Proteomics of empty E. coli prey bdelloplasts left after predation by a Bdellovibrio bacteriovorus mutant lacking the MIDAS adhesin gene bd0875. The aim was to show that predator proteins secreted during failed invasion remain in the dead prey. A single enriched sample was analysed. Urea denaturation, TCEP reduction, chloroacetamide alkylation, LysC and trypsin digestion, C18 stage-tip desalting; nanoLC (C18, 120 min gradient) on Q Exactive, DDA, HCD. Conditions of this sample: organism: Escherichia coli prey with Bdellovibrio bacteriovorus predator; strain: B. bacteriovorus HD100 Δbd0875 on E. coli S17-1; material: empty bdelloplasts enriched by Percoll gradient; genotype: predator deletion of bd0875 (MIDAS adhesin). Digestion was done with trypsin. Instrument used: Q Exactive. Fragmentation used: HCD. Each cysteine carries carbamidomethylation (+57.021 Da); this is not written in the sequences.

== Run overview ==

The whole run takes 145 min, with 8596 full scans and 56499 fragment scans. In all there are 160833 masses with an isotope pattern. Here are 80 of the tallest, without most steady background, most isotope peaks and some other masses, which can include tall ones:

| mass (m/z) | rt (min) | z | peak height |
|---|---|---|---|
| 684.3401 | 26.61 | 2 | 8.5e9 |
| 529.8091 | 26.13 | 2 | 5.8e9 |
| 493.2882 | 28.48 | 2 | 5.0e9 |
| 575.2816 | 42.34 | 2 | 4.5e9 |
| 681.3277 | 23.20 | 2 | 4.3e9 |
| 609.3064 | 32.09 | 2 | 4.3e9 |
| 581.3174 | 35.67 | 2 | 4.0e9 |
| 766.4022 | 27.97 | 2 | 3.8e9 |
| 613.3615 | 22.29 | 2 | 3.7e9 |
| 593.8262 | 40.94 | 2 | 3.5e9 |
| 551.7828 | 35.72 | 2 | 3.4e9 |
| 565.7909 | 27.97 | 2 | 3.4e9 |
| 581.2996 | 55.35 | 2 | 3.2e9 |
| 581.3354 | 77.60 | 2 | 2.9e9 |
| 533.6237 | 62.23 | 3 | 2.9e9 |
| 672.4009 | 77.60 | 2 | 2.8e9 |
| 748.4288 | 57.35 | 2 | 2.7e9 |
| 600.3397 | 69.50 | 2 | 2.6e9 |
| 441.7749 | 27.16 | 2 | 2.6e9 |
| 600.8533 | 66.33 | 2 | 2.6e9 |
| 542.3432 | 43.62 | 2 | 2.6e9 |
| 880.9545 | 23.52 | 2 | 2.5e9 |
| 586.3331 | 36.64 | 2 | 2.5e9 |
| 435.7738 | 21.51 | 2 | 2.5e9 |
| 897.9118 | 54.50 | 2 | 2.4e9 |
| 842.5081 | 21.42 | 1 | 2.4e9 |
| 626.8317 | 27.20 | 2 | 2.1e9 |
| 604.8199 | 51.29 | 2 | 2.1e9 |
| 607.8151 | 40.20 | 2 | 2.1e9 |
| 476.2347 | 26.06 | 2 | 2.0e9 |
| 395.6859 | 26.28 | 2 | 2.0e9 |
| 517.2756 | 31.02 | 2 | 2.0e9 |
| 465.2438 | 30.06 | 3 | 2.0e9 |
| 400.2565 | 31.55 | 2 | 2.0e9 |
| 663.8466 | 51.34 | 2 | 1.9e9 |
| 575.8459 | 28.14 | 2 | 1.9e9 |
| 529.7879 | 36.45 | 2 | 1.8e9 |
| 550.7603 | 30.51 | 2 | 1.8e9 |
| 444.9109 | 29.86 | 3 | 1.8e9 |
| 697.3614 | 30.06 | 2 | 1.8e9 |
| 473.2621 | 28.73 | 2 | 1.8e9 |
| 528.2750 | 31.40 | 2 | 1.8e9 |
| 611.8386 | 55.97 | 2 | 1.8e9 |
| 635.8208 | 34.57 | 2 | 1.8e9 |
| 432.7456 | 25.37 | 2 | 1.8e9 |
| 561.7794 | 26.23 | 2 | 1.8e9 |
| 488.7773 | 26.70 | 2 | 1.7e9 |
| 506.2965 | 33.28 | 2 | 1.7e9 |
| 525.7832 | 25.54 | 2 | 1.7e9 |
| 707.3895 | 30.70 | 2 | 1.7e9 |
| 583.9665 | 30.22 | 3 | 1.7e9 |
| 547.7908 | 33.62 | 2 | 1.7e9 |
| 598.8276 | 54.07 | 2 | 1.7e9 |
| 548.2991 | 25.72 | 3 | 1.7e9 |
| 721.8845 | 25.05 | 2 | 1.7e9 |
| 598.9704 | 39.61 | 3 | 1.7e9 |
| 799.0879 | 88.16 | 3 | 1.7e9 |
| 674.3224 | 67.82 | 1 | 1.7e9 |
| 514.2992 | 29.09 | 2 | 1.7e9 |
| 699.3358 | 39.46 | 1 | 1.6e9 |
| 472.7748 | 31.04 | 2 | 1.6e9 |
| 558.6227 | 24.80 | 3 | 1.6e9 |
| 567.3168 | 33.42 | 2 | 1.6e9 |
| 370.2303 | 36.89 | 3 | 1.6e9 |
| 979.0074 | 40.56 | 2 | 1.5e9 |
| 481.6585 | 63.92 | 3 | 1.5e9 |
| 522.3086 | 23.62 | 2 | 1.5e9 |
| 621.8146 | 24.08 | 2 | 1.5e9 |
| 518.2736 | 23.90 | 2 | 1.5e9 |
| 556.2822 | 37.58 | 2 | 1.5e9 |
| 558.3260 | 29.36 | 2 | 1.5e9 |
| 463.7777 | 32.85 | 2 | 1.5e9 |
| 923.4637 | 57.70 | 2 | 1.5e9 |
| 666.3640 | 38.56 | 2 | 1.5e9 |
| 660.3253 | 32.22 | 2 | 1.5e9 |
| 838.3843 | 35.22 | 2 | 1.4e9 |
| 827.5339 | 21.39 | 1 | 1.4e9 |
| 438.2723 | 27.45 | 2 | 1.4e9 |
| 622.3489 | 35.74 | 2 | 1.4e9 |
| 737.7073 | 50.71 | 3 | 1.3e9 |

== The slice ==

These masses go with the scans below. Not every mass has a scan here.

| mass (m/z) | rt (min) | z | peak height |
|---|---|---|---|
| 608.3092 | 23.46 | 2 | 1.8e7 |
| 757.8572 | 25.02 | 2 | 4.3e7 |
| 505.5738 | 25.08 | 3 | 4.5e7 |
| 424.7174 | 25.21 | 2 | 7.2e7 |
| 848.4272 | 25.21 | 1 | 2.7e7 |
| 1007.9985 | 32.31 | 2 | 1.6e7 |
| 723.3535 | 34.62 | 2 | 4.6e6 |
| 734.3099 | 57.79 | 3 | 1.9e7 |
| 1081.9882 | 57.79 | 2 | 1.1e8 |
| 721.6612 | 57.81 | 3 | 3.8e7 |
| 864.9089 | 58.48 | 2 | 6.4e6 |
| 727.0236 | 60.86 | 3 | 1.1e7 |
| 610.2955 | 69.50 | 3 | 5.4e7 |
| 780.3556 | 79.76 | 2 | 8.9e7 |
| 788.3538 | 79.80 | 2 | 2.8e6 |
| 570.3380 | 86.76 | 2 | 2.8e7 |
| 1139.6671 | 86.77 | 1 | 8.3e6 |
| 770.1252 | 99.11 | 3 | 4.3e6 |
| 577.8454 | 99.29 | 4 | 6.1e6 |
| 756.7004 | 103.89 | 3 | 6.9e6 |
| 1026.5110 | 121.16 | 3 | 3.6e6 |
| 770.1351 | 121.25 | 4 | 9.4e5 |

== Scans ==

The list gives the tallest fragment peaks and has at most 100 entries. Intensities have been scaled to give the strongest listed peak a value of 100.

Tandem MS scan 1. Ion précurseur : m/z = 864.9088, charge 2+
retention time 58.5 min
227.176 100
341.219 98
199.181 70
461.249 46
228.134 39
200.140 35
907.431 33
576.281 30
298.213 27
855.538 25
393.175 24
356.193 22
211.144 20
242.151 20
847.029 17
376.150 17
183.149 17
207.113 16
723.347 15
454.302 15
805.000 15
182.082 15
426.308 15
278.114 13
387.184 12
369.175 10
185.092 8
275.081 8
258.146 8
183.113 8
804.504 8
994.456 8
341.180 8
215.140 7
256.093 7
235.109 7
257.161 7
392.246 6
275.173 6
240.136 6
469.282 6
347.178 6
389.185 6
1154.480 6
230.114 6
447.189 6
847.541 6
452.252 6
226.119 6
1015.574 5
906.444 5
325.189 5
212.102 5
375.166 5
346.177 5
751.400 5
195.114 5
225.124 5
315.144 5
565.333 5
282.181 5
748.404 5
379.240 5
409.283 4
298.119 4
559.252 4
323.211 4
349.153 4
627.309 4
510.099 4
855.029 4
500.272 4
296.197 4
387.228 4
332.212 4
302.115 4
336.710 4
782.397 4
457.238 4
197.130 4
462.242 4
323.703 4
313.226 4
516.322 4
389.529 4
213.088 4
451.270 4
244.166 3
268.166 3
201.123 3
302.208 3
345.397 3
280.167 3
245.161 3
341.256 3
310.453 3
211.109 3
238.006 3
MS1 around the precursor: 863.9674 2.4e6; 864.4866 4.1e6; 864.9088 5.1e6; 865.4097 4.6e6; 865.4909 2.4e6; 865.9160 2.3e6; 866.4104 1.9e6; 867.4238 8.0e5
Peptide call: LLAYNCSPSFN[+0.9840]WQK
P(correct): 0.99
Explained peaks: 275.173 y2, 461.249 y3, 576.281 y4, 723.347 y5, 907.431 y7, 994.456 y8, 1154.480 y9, 227.176 b2, 298.213 b3, 257.161 y2-H2O, 258.146 y2-NH3, 559.252 y4-NH3, 199.181 a2, 349.153 int(AYN), 447.189 int(PSFN[+0.9840])

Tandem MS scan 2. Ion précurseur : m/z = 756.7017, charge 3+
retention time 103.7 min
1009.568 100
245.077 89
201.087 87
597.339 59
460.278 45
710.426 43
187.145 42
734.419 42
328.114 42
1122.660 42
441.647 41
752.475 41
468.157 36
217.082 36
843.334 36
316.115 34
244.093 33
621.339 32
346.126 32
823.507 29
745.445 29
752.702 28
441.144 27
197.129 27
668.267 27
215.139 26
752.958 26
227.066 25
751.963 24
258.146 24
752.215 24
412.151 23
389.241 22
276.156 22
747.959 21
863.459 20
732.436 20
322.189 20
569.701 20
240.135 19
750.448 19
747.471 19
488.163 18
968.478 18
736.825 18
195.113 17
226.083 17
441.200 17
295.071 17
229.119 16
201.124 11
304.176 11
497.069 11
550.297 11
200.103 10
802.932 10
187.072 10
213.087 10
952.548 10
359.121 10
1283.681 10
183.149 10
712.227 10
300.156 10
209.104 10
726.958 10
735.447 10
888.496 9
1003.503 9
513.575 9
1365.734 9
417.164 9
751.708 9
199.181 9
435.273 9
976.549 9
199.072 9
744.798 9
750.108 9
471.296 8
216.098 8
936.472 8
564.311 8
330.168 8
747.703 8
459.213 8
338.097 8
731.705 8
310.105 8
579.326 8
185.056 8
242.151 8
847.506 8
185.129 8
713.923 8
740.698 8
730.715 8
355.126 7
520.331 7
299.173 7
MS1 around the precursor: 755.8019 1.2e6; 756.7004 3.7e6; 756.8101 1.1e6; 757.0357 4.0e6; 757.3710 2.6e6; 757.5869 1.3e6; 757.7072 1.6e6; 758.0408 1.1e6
Peptide call: AEDETLDENELGEILHAIEK
P(correct): 0.99
Explained peaks: 276.156 y2, 389.241 y3, 460.278 y4, 597.339 y5, 299.173 y5²⁺, 710.426 y6, 823.507 y7, 952.548 y8, 1009.568 y9, 1122.660 y10, 1365.734 y12, 201.087 b2, 316.115 b3, 258.146 y2-H2O, 579.326 y5-H2O, 968.478 y17-NH3²⁺, 300.156 int(ELG), 322.189 int(LHA), 328.114 int(DET-H2O), 330.168 int(TLD), 346.126 int(DET), 359.121 int(DEN), 435.273 int(ILHA), 459.213 int(DETL), 488.163 int(DENE)

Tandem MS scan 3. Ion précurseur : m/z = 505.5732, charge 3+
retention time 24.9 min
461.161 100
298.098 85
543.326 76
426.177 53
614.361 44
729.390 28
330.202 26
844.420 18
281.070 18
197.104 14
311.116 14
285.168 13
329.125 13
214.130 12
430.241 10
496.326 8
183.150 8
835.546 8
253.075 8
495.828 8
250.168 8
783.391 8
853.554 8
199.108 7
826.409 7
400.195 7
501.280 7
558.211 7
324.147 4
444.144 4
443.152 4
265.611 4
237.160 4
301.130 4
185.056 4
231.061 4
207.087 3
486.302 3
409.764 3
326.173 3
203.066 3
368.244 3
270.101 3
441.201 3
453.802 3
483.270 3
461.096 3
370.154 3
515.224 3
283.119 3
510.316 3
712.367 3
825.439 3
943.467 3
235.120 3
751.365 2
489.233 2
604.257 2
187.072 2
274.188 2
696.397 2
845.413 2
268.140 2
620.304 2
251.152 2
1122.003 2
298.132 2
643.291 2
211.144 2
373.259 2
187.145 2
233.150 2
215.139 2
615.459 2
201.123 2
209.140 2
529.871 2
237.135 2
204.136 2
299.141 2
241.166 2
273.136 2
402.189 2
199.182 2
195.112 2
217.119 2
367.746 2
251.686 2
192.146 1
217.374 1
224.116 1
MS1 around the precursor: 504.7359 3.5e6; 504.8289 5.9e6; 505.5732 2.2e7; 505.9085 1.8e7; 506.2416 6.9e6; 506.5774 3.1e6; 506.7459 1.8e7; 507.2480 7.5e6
Peptide call: CHYPLDDAGRPTL
P(correct): 0.99
Explained peaks: 233.150 y2, 330.202 y3, 486.302 y4, 543.326 y5, 614.361 y6, 729.390 y7, 844.420 y8, 298.098 b2, 461.161 b3, 558.211 b4, 215.139 y2-H2O, 712.367 y7-NH3, 826.409 y8-H2O, 443.152 b3-H2O, 270.101 a2, 183.150 int(PL-CO), 187.072 int(DA), 199.108 int(PT), 203.066 int(DD-CO), 211.144 int(PL), 214.130 int(GR), 231.061 int(DD), 273.136 int(HY-CO), 285.168 int(AGR), 301.130 int(HY), 326.173 int(PLD), 400.195 int(DAGR), 441.201 int(PLDD), 489.233 int(YPLD)

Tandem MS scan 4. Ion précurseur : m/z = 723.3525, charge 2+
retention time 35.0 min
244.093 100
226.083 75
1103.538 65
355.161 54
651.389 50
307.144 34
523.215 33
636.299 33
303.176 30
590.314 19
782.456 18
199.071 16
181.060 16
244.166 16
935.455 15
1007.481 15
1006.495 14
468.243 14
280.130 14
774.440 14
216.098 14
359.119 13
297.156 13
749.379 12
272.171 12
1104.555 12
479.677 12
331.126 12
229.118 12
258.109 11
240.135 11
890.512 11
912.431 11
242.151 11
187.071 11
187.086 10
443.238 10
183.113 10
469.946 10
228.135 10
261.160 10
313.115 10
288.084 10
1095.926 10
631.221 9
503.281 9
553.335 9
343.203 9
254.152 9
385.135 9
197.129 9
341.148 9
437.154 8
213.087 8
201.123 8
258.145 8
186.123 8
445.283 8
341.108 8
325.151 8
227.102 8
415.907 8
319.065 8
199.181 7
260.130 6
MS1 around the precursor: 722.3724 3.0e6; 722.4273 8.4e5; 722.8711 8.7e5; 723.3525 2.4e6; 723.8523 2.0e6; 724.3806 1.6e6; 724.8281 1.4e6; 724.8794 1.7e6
Peptide call: ENVPAADILSECK
P(correct): 0.99
Explained peaks: 307.144 y2, 523.215 y4, 636.299 y5, 749.379 y6, 935.455 y8, 1006.495 y9, 1103.538 y10, 244.093 b2, 226.083 b2-H2O, 325.151 b3-H2O, 216.098 a2, 240.135 int(PAA), 258.109 int(AAD), 355.161 int(PAAD), 468.243 int(PAADI)

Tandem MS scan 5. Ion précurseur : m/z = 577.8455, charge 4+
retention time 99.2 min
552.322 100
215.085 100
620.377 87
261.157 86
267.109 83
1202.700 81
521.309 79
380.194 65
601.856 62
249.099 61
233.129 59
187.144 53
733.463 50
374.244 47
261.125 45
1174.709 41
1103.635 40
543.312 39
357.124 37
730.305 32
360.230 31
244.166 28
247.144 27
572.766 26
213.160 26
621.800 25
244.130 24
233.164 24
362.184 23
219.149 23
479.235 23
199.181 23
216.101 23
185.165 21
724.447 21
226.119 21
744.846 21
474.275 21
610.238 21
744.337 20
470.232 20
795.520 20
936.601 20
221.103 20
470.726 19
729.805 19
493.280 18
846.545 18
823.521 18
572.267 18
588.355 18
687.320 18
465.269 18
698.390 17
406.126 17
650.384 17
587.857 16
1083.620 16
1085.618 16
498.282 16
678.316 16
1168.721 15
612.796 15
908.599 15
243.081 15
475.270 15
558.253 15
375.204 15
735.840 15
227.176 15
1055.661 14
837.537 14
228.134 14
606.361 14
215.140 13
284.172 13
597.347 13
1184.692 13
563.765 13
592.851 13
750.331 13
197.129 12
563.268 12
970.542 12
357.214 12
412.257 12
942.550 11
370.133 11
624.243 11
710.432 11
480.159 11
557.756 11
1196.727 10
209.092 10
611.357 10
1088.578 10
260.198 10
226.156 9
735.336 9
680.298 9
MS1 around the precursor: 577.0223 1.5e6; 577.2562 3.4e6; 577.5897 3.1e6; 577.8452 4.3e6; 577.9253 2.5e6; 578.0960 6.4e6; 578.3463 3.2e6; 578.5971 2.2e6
Peptide call: EHILLGRQVGVPYIIVFLNK
P(correct): 0.99
Explained peaks: 261.157 y2, 374.244 y3, 521.309 y4, 620.377 y5, 733.463 y6, 846.545 y7, 267.109 b2, 380.194 b3, 493.280 b4, 247.144 b4²⁺, 606.361 b5, 474.275 b8²⁺, 1103.635 b10, 552.322 b10²⁺, 1202.700 b11, 601.856 b11²⁺, 650.384 b12²⁺, 244.130 y2-NH3, 357.214 y3-NH3, 249.099 b2-H2O, 362.184 b3-H2O, 475.270 b4-H2O, 588.355 b5-H2O, 465.269 b8-H2O²⁺, 1085.618 b10-H2O, 543.312 b10-H2O²⁺, 1184.692 b11-H2O, 592.851 b11-H2O²⁺, 1174.709 a11, 185.165 int(IV-CO), 197.129 int(VP), 199.181 int(IL-CO), 213.160 int(IV), 227.176 int(IL), 228.134 int(QV), 233.129 int(PY-CO), 261.125 int(PY), 360.230 int(IVF), 375.204 int(FLN)

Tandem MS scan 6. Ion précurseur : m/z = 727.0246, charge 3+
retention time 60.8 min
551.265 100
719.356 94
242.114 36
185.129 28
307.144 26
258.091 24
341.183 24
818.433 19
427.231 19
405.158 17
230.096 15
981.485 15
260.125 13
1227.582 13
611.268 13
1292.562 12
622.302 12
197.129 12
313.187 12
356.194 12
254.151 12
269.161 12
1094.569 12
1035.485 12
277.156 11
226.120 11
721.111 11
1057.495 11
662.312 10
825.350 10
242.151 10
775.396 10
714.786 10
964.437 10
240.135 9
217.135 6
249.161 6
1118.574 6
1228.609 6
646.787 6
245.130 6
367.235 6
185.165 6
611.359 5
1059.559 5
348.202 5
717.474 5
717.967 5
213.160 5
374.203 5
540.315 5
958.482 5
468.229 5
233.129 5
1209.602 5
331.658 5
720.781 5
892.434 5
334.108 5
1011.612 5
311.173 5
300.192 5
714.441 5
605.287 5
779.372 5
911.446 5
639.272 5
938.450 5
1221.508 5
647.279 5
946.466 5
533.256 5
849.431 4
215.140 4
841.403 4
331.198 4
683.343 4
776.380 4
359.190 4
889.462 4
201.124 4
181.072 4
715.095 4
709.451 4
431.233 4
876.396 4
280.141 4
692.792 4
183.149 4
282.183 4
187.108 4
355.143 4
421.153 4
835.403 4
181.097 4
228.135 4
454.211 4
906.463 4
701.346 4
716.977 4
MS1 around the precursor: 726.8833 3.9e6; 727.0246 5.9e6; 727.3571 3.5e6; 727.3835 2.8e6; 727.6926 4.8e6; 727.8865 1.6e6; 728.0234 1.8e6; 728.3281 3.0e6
Peptide call: ALYPCPLHGISEDDAIASIH
P(correct): 0.90
Explained peaks: 269.161 y2, 356.194 y3, 427.231 y4, 540.315 y5, 611.359 y6, 841.403 y8, 1057.495 y10, 1227.582 y12, 185.129 b2, 605.287 b5, 1209.602 b11

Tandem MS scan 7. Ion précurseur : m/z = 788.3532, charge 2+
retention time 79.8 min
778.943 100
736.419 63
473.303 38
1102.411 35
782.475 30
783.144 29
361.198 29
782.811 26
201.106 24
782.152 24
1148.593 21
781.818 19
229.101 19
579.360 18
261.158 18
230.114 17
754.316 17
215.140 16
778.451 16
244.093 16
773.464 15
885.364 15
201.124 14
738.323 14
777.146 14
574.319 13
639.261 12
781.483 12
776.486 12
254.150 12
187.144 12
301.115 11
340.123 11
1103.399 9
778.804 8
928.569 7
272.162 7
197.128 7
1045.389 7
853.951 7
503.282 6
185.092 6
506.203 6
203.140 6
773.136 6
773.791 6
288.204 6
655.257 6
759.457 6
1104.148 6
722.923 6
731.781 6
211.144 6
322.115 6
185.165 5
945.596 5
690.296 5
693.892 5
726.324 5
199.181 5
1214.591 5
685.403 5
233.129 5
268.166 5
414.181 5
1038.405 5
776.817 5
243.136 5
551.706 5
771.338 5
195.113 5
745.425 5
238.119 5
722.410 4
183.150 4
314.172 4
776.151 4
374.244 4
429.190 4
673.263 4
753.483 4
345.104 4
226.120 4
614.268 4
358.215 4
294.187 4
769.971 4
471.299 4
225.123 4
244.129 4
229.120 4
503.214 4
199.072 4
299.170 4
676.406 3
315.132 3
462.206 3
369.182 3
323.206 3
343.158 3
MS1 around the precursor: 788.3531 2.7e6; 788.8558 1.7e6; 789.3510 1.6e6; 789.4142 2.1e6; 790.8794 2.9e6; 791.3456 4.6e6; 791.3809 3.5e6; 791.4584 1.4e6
Peptide call: DSHPMAVM[+15.9949]CGITGAL
P(correct): 0.45
Other contenders: DSHPM[+15.9949]AVMCGITGAL (prob. 0.30)
Same sequence; the site is what is uncertain.
Explained peaks for the first candidate: 203.140 y2, 340.123 b3, 639.261 b6, 738.323 b7, 885.364 b8, 1045.389 b9, 1102.411 b10, 551.706 b10²⁺, 322.115 b3-H2O, 1038.405 b10-CH4SO

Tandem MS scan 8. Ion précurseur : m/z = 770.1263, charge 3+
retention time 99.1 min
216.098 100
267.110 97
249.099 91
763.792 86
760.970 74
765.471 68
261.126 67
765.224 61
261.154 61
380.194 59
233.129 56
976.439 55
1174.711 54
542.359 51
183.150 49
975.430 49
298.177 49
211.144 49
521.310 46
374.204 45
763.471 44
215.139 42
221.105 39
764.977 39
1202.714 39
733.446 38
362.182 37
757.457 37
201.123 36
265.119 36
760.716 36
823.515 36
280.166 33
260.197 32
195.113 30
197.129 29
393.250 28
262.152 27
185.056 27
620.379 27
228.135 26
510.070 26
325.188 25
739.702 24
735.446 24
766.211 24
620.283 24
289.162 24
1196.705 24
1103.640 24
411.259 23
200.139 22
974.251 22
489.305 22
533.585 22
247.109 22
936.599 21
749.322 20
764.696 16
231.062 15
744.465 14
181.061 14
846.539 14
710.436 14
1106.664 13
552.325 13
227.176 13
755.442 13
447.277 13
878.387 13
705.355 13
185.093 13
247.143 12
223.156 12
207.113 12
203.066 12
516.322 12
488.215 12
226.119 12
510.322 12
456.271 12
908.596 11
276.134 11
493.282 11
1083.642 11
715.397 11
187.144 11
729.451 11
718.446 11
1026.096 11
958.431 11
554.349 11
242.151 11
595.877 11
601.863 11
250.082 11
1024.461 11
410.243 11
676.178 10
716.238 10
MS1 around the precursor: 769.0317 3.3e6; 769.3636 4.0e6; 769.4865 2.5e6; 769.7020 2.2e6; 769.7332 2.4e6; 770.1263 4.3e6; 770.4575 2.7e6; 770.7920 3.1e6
Same neutral mass as scan 5, in a different charge state and at about the same time. Shared peaks include that scan's b10²⁺, b11, b11²⁺, y2, y4, y5, y6 and y7.
Peptide call: EHILLGRQVGVPYIIVFLNK
P(correct): 0.99
Explained peaks: 261.154 y2, 521.310 y4, 620.379 y5, 733.446 y6, 846.539 y7, 1106.664 y9, 267.110 b2, 380.194 b3, 493.282 b4, 247.143 b4²⁺, 410.243 b7²⁺, 1103.640 b10, 552.325 b10²⁺, 1202.714 b11, 601.863 b11²⁺, 249.099 b2-H2O, 362.182 b3-H2O, 1174.711 a11

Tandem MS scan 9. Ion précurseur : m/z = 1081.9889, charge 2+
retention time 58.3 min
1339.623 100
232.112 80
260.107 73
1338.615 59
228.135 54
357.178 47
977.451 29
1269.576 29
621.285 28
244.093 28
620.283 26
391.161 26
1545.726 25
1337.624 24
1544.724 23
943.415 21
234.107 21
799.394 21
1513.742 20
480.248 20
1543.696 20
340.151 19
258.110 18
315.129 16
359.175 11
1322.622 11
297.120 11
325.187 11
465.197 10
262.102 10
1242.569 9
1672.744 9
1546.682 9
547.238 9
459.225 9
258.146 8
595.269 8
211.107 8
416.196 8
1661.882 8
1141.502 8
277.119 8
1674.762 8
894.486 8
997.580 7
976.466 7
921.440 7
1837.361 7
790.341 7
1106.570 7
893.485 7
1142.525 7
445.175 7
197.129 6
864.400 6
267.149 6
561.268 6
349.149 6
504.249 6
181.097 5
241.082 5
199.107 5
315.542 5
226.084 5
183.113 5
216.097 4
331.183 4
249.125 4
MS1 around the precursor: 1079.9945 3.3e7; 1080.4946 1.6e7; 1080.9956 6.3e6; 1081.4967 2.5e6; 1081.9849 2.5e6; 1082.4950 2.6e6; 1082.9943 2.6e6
Peptide call: INEFFDQPTQGYQDGFEK
P(correct): 0.90
Explained peaks: 480.248 y4, 595.269 y5, 943.415 y8, 1269.576 y11, 228.135 b2, 357.178 b3, 504.249 b4, 258.146 y2-H2O, 211.107 b2-NH3, 340.151 b3-NH3

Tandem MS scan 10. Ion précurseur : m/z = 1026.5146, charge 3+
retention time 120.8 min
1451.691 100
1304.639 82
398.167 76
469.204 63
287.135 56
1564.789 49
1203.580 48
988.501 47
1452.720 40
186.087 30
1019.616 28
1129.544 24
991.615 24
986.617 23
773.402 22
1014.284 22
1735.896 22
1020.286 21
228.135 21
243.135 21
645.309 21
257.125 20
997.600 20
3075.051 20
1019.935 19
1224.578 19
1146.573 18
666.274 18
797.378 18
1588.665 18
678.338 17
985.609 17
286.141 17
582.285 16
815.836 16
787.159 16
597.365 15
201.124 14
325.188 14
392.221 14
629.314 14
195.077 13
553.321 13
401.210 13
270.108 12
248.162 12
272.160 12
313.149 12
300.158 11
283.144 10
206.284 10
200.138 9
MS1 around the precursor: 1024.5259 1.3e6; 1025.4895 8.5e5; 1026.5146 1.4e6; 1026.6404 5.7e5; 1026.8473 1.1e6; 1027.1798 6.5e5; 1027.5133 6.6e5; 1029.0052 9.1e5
Peptide call: ETGQALSALEDLDGLLFTGSANTGYQLHR
P(correct): 0.90
Explained peaks: 553.321 y4, 773.402 y6, 988.501 y8, 1146.573 y10, 1203.580 y11, 1304.639 y12, 1451.691 y13, 1564.789 y14, 1129.544 y10-NH3, 270.108 b3-H2O, 398.167 b4-H2O, 469.204 b5-H2O, 582.285 b6-H2O, 186.087 int(GQ), 201.124 int(LS), 243.135 int(LE), 257.125 int(GQA), 272.160 int(ALS), 286.141 int(LDG), 287.135 int(TGQ)

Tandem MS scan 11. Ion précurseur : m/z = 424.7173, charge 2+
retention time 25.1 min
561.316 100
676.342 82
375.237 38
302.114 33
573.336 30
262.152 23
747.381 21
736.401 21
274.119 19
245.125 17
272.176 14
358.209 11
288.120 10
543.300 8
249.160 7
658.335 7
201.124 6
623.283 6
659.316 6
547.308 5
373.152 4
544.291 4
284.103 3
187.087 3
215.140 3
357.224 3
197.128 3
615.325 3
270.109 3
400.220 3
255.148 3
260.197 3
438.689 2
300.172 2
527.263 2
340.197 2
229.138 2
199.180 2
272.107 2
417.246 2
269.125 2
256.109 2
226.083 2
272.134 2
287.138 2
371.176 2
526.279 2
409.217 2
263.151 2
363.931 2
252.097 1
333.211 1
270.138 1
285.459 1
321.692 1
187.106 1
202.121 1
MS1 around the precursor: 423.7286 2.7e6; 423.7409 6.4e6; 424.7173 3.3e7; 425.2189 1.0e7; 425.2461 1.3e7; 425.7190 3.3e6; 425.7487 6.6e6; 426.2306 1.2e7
Peptide call: TADWLSR
P(correct): 0.99
Explained peaks: 262.152 y2, 375.237 y3, 561.316 y4, 676.342 y5, 747.381 y6, 288.120 b3, 245.125 y2-NH3, 357.224 y3-H2O, 358.209 y3-NH3, 543.300 y4-H2O, 544.291 y4-NH3, 658.335 y5-H2O, 659.316 y5-NH3, 270.109 b3-H2O, 201.124 int(LS), 272.176 int(WL-CO), 274.119 int(DW-CO), 300.172 int(WL), 302.114 int(DW), 373.152 int(ADW)

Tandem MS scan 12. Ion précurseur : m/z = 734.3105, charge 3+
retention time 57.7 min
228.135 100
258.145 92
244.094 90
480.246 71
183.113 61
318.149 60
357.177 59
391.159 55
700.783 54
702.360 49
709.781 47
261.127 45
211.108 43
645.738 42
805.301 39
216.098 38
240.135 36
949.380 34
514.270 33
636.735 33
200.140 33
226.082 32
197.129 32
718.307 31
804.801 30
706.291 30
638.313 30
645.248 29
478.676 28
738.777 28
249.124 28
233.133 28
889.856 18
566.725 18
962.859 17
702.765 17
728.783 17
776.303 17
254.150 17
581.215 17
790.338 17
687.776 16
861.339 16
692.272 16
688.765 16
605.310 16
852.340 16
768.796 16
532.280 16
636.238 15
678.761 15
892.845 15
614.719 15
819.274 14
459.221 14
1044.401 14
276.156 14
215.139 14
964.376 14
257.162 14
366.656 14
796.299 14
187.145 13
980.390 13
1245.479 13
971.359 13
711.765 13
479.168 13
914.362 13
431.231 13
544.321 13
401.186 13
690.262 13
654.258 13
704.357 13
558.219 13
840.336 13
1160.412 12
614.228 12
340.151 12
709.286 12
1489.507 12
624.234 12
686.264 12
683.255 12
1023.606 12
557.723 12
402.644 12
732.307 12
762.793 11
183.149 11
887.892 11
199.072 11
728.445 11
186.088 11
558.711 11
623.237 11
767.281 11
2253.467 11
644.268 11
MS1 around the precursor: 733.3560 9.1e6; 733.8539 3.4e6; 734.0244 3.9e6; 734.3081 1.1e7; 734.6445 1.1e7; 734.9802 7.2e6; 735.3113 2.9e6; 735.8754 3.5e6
Peptide call: INEFFDQPTQGYQDGFEK, carrying a calcium ion in place of two protons (+37.947 Da) at an undetermined site
P(correct): 0.40
Explained peaks: 276.156 y2, 480.246 y4, 654.258 y11²⁺, 228.135 b2, 357.177 b3, 258.145 y2-H2O, 709.286 y12-H2O²⁺, 709.781 y12-NH3²⁺, 840.336 y14-H2O²⁺, 914.362 y15-NH3²⁺, 211.108 b2-NH3, 340.151 b3-NH3, 200.140 a2, 391.159 int(NEF)

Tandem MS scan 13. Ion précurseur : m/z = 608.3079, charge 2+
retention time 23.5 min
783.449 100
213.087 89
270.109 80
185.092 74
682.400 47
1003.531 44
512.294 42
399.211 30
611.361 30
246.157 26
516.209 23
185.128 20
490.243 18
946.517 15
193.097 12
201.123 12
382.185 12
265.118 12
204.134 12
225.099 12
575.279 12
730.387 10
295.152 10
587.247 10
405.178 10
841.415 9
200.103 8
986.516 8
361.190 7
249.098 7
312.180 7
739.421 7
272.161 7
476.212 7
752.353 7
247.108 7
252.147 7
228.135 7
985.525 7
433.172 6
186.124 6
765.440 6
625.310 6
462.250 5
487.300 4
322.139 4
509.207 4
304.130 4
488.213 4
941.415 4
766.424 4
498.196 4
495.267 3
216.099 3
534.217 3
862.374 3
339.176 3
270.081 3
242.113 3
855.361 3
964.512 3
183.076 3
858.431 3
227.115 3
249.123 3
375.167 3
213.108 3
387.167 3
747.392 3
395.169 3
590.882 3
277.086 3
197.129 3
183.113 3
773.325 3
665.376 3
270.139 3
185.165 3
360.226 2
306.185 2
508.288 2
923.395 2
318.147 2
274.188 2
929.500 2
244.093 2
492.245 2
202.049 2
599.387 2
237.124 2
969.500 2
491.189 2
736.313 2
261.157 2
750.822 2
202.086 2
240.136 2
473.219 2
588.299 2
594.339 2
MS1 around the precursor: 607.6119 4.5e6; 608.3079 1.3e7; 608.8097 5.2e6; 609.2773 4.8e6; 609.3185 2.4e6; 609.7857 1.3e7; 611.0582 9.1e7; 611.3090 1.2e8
Peptide call: [+26.0157]-DAGYTAVISHR
P(correct): 0.90
Explained peaks: 312.180 y2, 399.211 y3, 512.294 y4, 611.361 y5, 306.185 y5²⁺, 682.400 y6, 783.449 y7, 946.517 y8, 1003.531 y9, 213.087 b2, 270.109 b3, 433.172 b4, 534.217 b5, 295.152 y2-NH3, 382.185 y3-NH3, 495.267 y4-NH3, 594.339 y5-NH3, 665.376 y6-NH3, 765.440 y7-H2O, 766.424 y7-NH3, 985.525 y9-H2O, 516.209 b5-H2O, 587.247 b6-H2O, 185.092 a2, 242.113 a3, 405.178 a4, 183.113 int(IS-H2O), 201.123 int(IS), 225.099 int(SH), 237.124 int(YT-CO), 247.108 int(YT-H2O), 265.118 int(YT), 272.161 int(TAV), 304.130 int(GYT-H2O), 322.139 int(GYT)

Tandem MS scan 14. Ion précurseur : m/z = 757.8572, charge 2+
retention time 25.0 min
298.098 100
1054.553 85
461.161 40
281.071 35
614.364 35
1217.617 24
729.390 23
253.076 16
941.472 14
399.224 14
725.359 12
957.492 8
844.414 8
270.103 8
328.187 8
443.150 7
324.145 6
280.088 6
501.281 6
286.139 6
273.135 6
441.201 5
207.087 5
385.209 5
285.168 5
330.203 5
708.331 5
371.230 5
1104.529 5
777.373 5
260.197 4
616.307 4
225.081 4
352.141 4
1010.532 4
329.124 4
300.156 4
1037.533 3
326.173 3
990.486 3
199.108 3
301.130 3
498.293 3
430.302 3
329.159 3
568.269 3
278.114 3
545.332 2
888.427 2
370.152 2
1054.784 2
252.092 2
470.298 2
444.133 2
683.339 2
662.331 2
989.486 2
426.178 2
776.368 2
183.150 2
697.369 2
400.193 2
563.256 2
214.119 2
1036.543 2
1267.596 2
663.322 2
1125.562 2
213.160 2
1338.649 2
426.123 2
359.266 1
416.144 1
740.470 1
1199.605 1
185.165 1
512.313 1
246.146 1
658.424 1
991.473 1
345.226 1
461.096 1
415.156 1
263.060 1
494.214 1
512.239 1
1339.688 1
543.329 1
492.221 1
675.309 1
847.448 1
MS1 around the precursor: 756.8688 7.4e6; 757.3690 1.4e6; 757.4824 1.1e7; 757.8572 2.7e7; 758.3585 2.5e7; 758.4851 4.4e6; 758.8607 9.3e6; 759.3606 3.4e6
The same neutral mass as scan 3, at another charge and at about the same time. The peaks in common include that scan's b2, b3, y3, y5, y6, y7 and y8.
Peptide call: CHYPLDDAGRPTL
P(correct): 0.99
Explained peaks: 330.203 y3, 543.329 y5, 614.364 y6, 729.390 y7, 844.414 y8, 1054.553 y10, 1217.617 y11, 298.098 b2, 461.161 b3, 1036.543 y10-H2O, 1037.533 y10-NH3, 1199.605 y11-H2O, 280.088 b2-H2O, 443.150 b3-H2O, 270.103 a2, 199.108 int(PT), 273.135 int(HY-CO), 285.168 int(AGR), 301.130 int(HY), 326.173 int(PLD), 400.193 int(DAGR), 441.201 int(PLDD), 512.239 int(PLDDA)

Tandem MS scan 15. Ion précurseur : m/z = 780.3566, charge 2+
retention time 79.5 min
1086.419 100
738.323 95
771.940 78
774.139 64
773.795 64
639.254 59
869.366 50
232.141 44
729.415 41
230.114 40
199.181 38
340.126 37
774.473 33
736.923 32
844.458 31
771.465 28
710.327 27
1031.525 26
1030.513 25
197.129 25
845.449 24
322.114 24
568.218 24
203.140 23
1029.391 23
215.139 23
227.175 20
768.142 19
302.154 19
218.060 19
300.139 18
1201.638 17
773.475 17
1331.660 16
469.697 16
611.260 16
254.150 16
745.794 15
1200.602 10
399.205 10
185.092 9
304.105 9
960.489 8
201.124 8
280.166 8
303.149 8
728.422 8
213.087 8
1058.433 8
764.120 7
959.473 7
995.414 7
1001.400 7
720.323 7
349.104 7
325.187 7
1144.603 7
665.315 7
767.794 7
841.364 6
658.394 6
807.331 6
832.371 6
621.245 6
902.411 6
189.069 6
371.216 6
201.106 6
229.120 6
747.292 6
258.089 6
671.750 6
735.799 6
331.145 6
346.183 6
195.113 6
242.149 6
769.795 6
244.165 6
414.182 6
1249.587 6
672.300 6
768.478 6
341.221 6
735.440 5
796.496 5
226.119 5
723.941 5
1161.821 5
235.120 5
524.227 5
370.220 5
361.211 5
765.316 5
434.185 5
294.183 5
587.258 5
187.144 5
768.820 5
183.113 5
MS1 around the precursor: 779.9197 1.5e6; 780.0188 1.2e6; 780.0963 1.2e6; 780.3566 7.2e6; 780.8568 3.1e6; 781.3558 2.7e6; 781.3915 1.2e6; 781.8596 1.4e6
Peptide call: DSHPMAVMCGITGAL
P(correct): 0.99
Explained peaks: 203.140 y2, 361.211 y4, 340.126 b3, 568.218 b5, 639.254 b6, 738.323 b7, 869.366 b8, 1029.391 b9, 1086.419 b10, 242.149 y3-H2O, 322.114 b3-H2O, 621.245 b6-H2O, 720.323 b7-H2O, 611.260 a6, 710.327 a7, 1001.400 a9, 230.114 int(TGA), 300.139 int(PMA), 302.154 int(MAV), 331.145 int(CGI), 399.205 int(PMAV)

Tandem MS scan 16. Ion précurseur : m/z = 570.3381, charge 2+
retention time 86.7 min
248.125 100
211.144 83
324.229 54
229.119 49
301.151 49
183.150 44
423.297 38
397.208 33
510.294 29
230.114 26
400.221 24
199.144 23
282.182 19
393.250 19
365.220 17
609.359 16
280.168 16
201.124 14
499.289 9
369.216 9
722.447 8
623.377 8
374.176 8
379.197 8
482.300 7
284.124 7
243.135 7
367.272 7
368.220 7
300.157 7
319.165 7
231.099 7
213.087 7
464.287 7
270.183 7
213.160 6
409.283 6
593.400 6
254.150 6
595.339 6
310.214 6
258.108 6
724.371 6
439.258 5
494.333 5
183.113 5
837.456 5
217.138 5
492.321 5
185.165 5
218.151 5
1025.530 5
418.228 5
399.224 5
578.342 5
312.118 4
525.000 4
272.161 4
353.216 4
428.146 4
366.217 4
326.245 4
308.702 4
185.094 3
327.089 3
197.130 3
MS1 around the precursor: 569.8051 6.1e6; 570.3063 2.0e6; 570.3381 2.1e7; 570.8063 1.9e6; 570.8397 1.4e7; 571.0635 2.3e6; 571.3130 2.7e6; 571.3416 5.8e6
Peptide call: LDAPLIVVATQ
P(correct): 0.99
Explained peaks: 248.125 y2, 319.165 y3, 418.228 y4, 229.119 b2, 300.157 b3, 397.208 b4, 510.294 b5, 623.377 b6, 722.447 b7, 230.114 y2-H2O, 231.099 y2-NH3, 301.151 y3-H2O, 400.221 y4-H2O, 499.289 y5-H2O, 379.197 b4-H2O, 201.124 a2, 272.161 a3, 369.216 a4, 482.300 a5, 183.150 int(PL-CO), 185.165 int(IV-CO), 199.144 int(VV), 211.144 int(PL), 213.160 int(IV), 270.183 int(VVA), 282.182 int(APL), 284.124 int(DAP), 324.229 int(PLI), 326.245 int(LIV), 423.297 int(PLIV), 593.400 int(PLIVVA)

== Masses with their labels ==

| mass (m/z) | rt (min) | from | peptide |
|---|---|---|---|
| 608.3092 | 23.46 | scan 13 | [+26.0157]-DAGYTAVISHR |
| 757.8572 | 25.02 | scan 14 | CHYPLDDAGRPTL |
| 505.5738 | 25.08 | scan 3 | CHYPLDDAGRPTL |
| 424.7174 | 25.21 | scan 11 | TADWLSR |
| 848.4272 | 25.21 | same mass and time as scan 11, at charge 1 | TADWLSR |
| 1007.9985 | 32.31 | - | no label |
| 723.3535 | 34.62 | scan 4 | ENVPAADILSECK |
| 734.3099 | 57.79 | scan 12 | INEFFDQPTQGYQDGFEK with a calcium ion in place of two protons (+37.947 Da); the site is not settled (only a guess) |
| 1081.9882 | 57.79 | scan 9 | INEFFDQPTQGYQDGFEK |
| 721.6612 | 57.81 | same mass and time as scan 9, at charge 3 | INEFFDQPTQGYQDGFEK |
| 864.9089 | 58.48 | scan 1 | LLAYNCSPSFN[+0.9840]WQK |
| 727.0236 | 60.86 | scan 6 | ALYPCPLHGISEDDAIASIH |
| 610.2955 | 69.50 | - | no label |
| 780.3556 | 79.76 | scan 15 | DSHPMAVMCGITGAL |
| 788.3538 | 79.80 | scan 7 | DSHPMAVM[+15.9949]CGITGAL (only a guess) |
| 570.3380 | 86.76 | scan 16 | LDAPLIVVATQ |
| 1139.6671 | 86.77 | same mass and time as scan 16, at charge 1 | LDAPLIVVATQ |
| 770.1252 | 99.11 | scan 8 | EHILLGRQVGVPYIIVFLNK |
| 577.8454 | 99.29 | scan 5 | EHILLGRQVGVPYIIVFLNK |
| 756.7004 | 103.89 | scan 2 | AEDETLDENELGEILHAIEK |
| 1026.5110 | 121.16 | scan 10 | ETGQALSALEDLDGLLFTGSANTGYQLHR |
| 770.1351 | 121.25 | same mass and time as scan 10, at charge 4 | ETGQALSALEDLDGLLFTGSANTGYQLHR |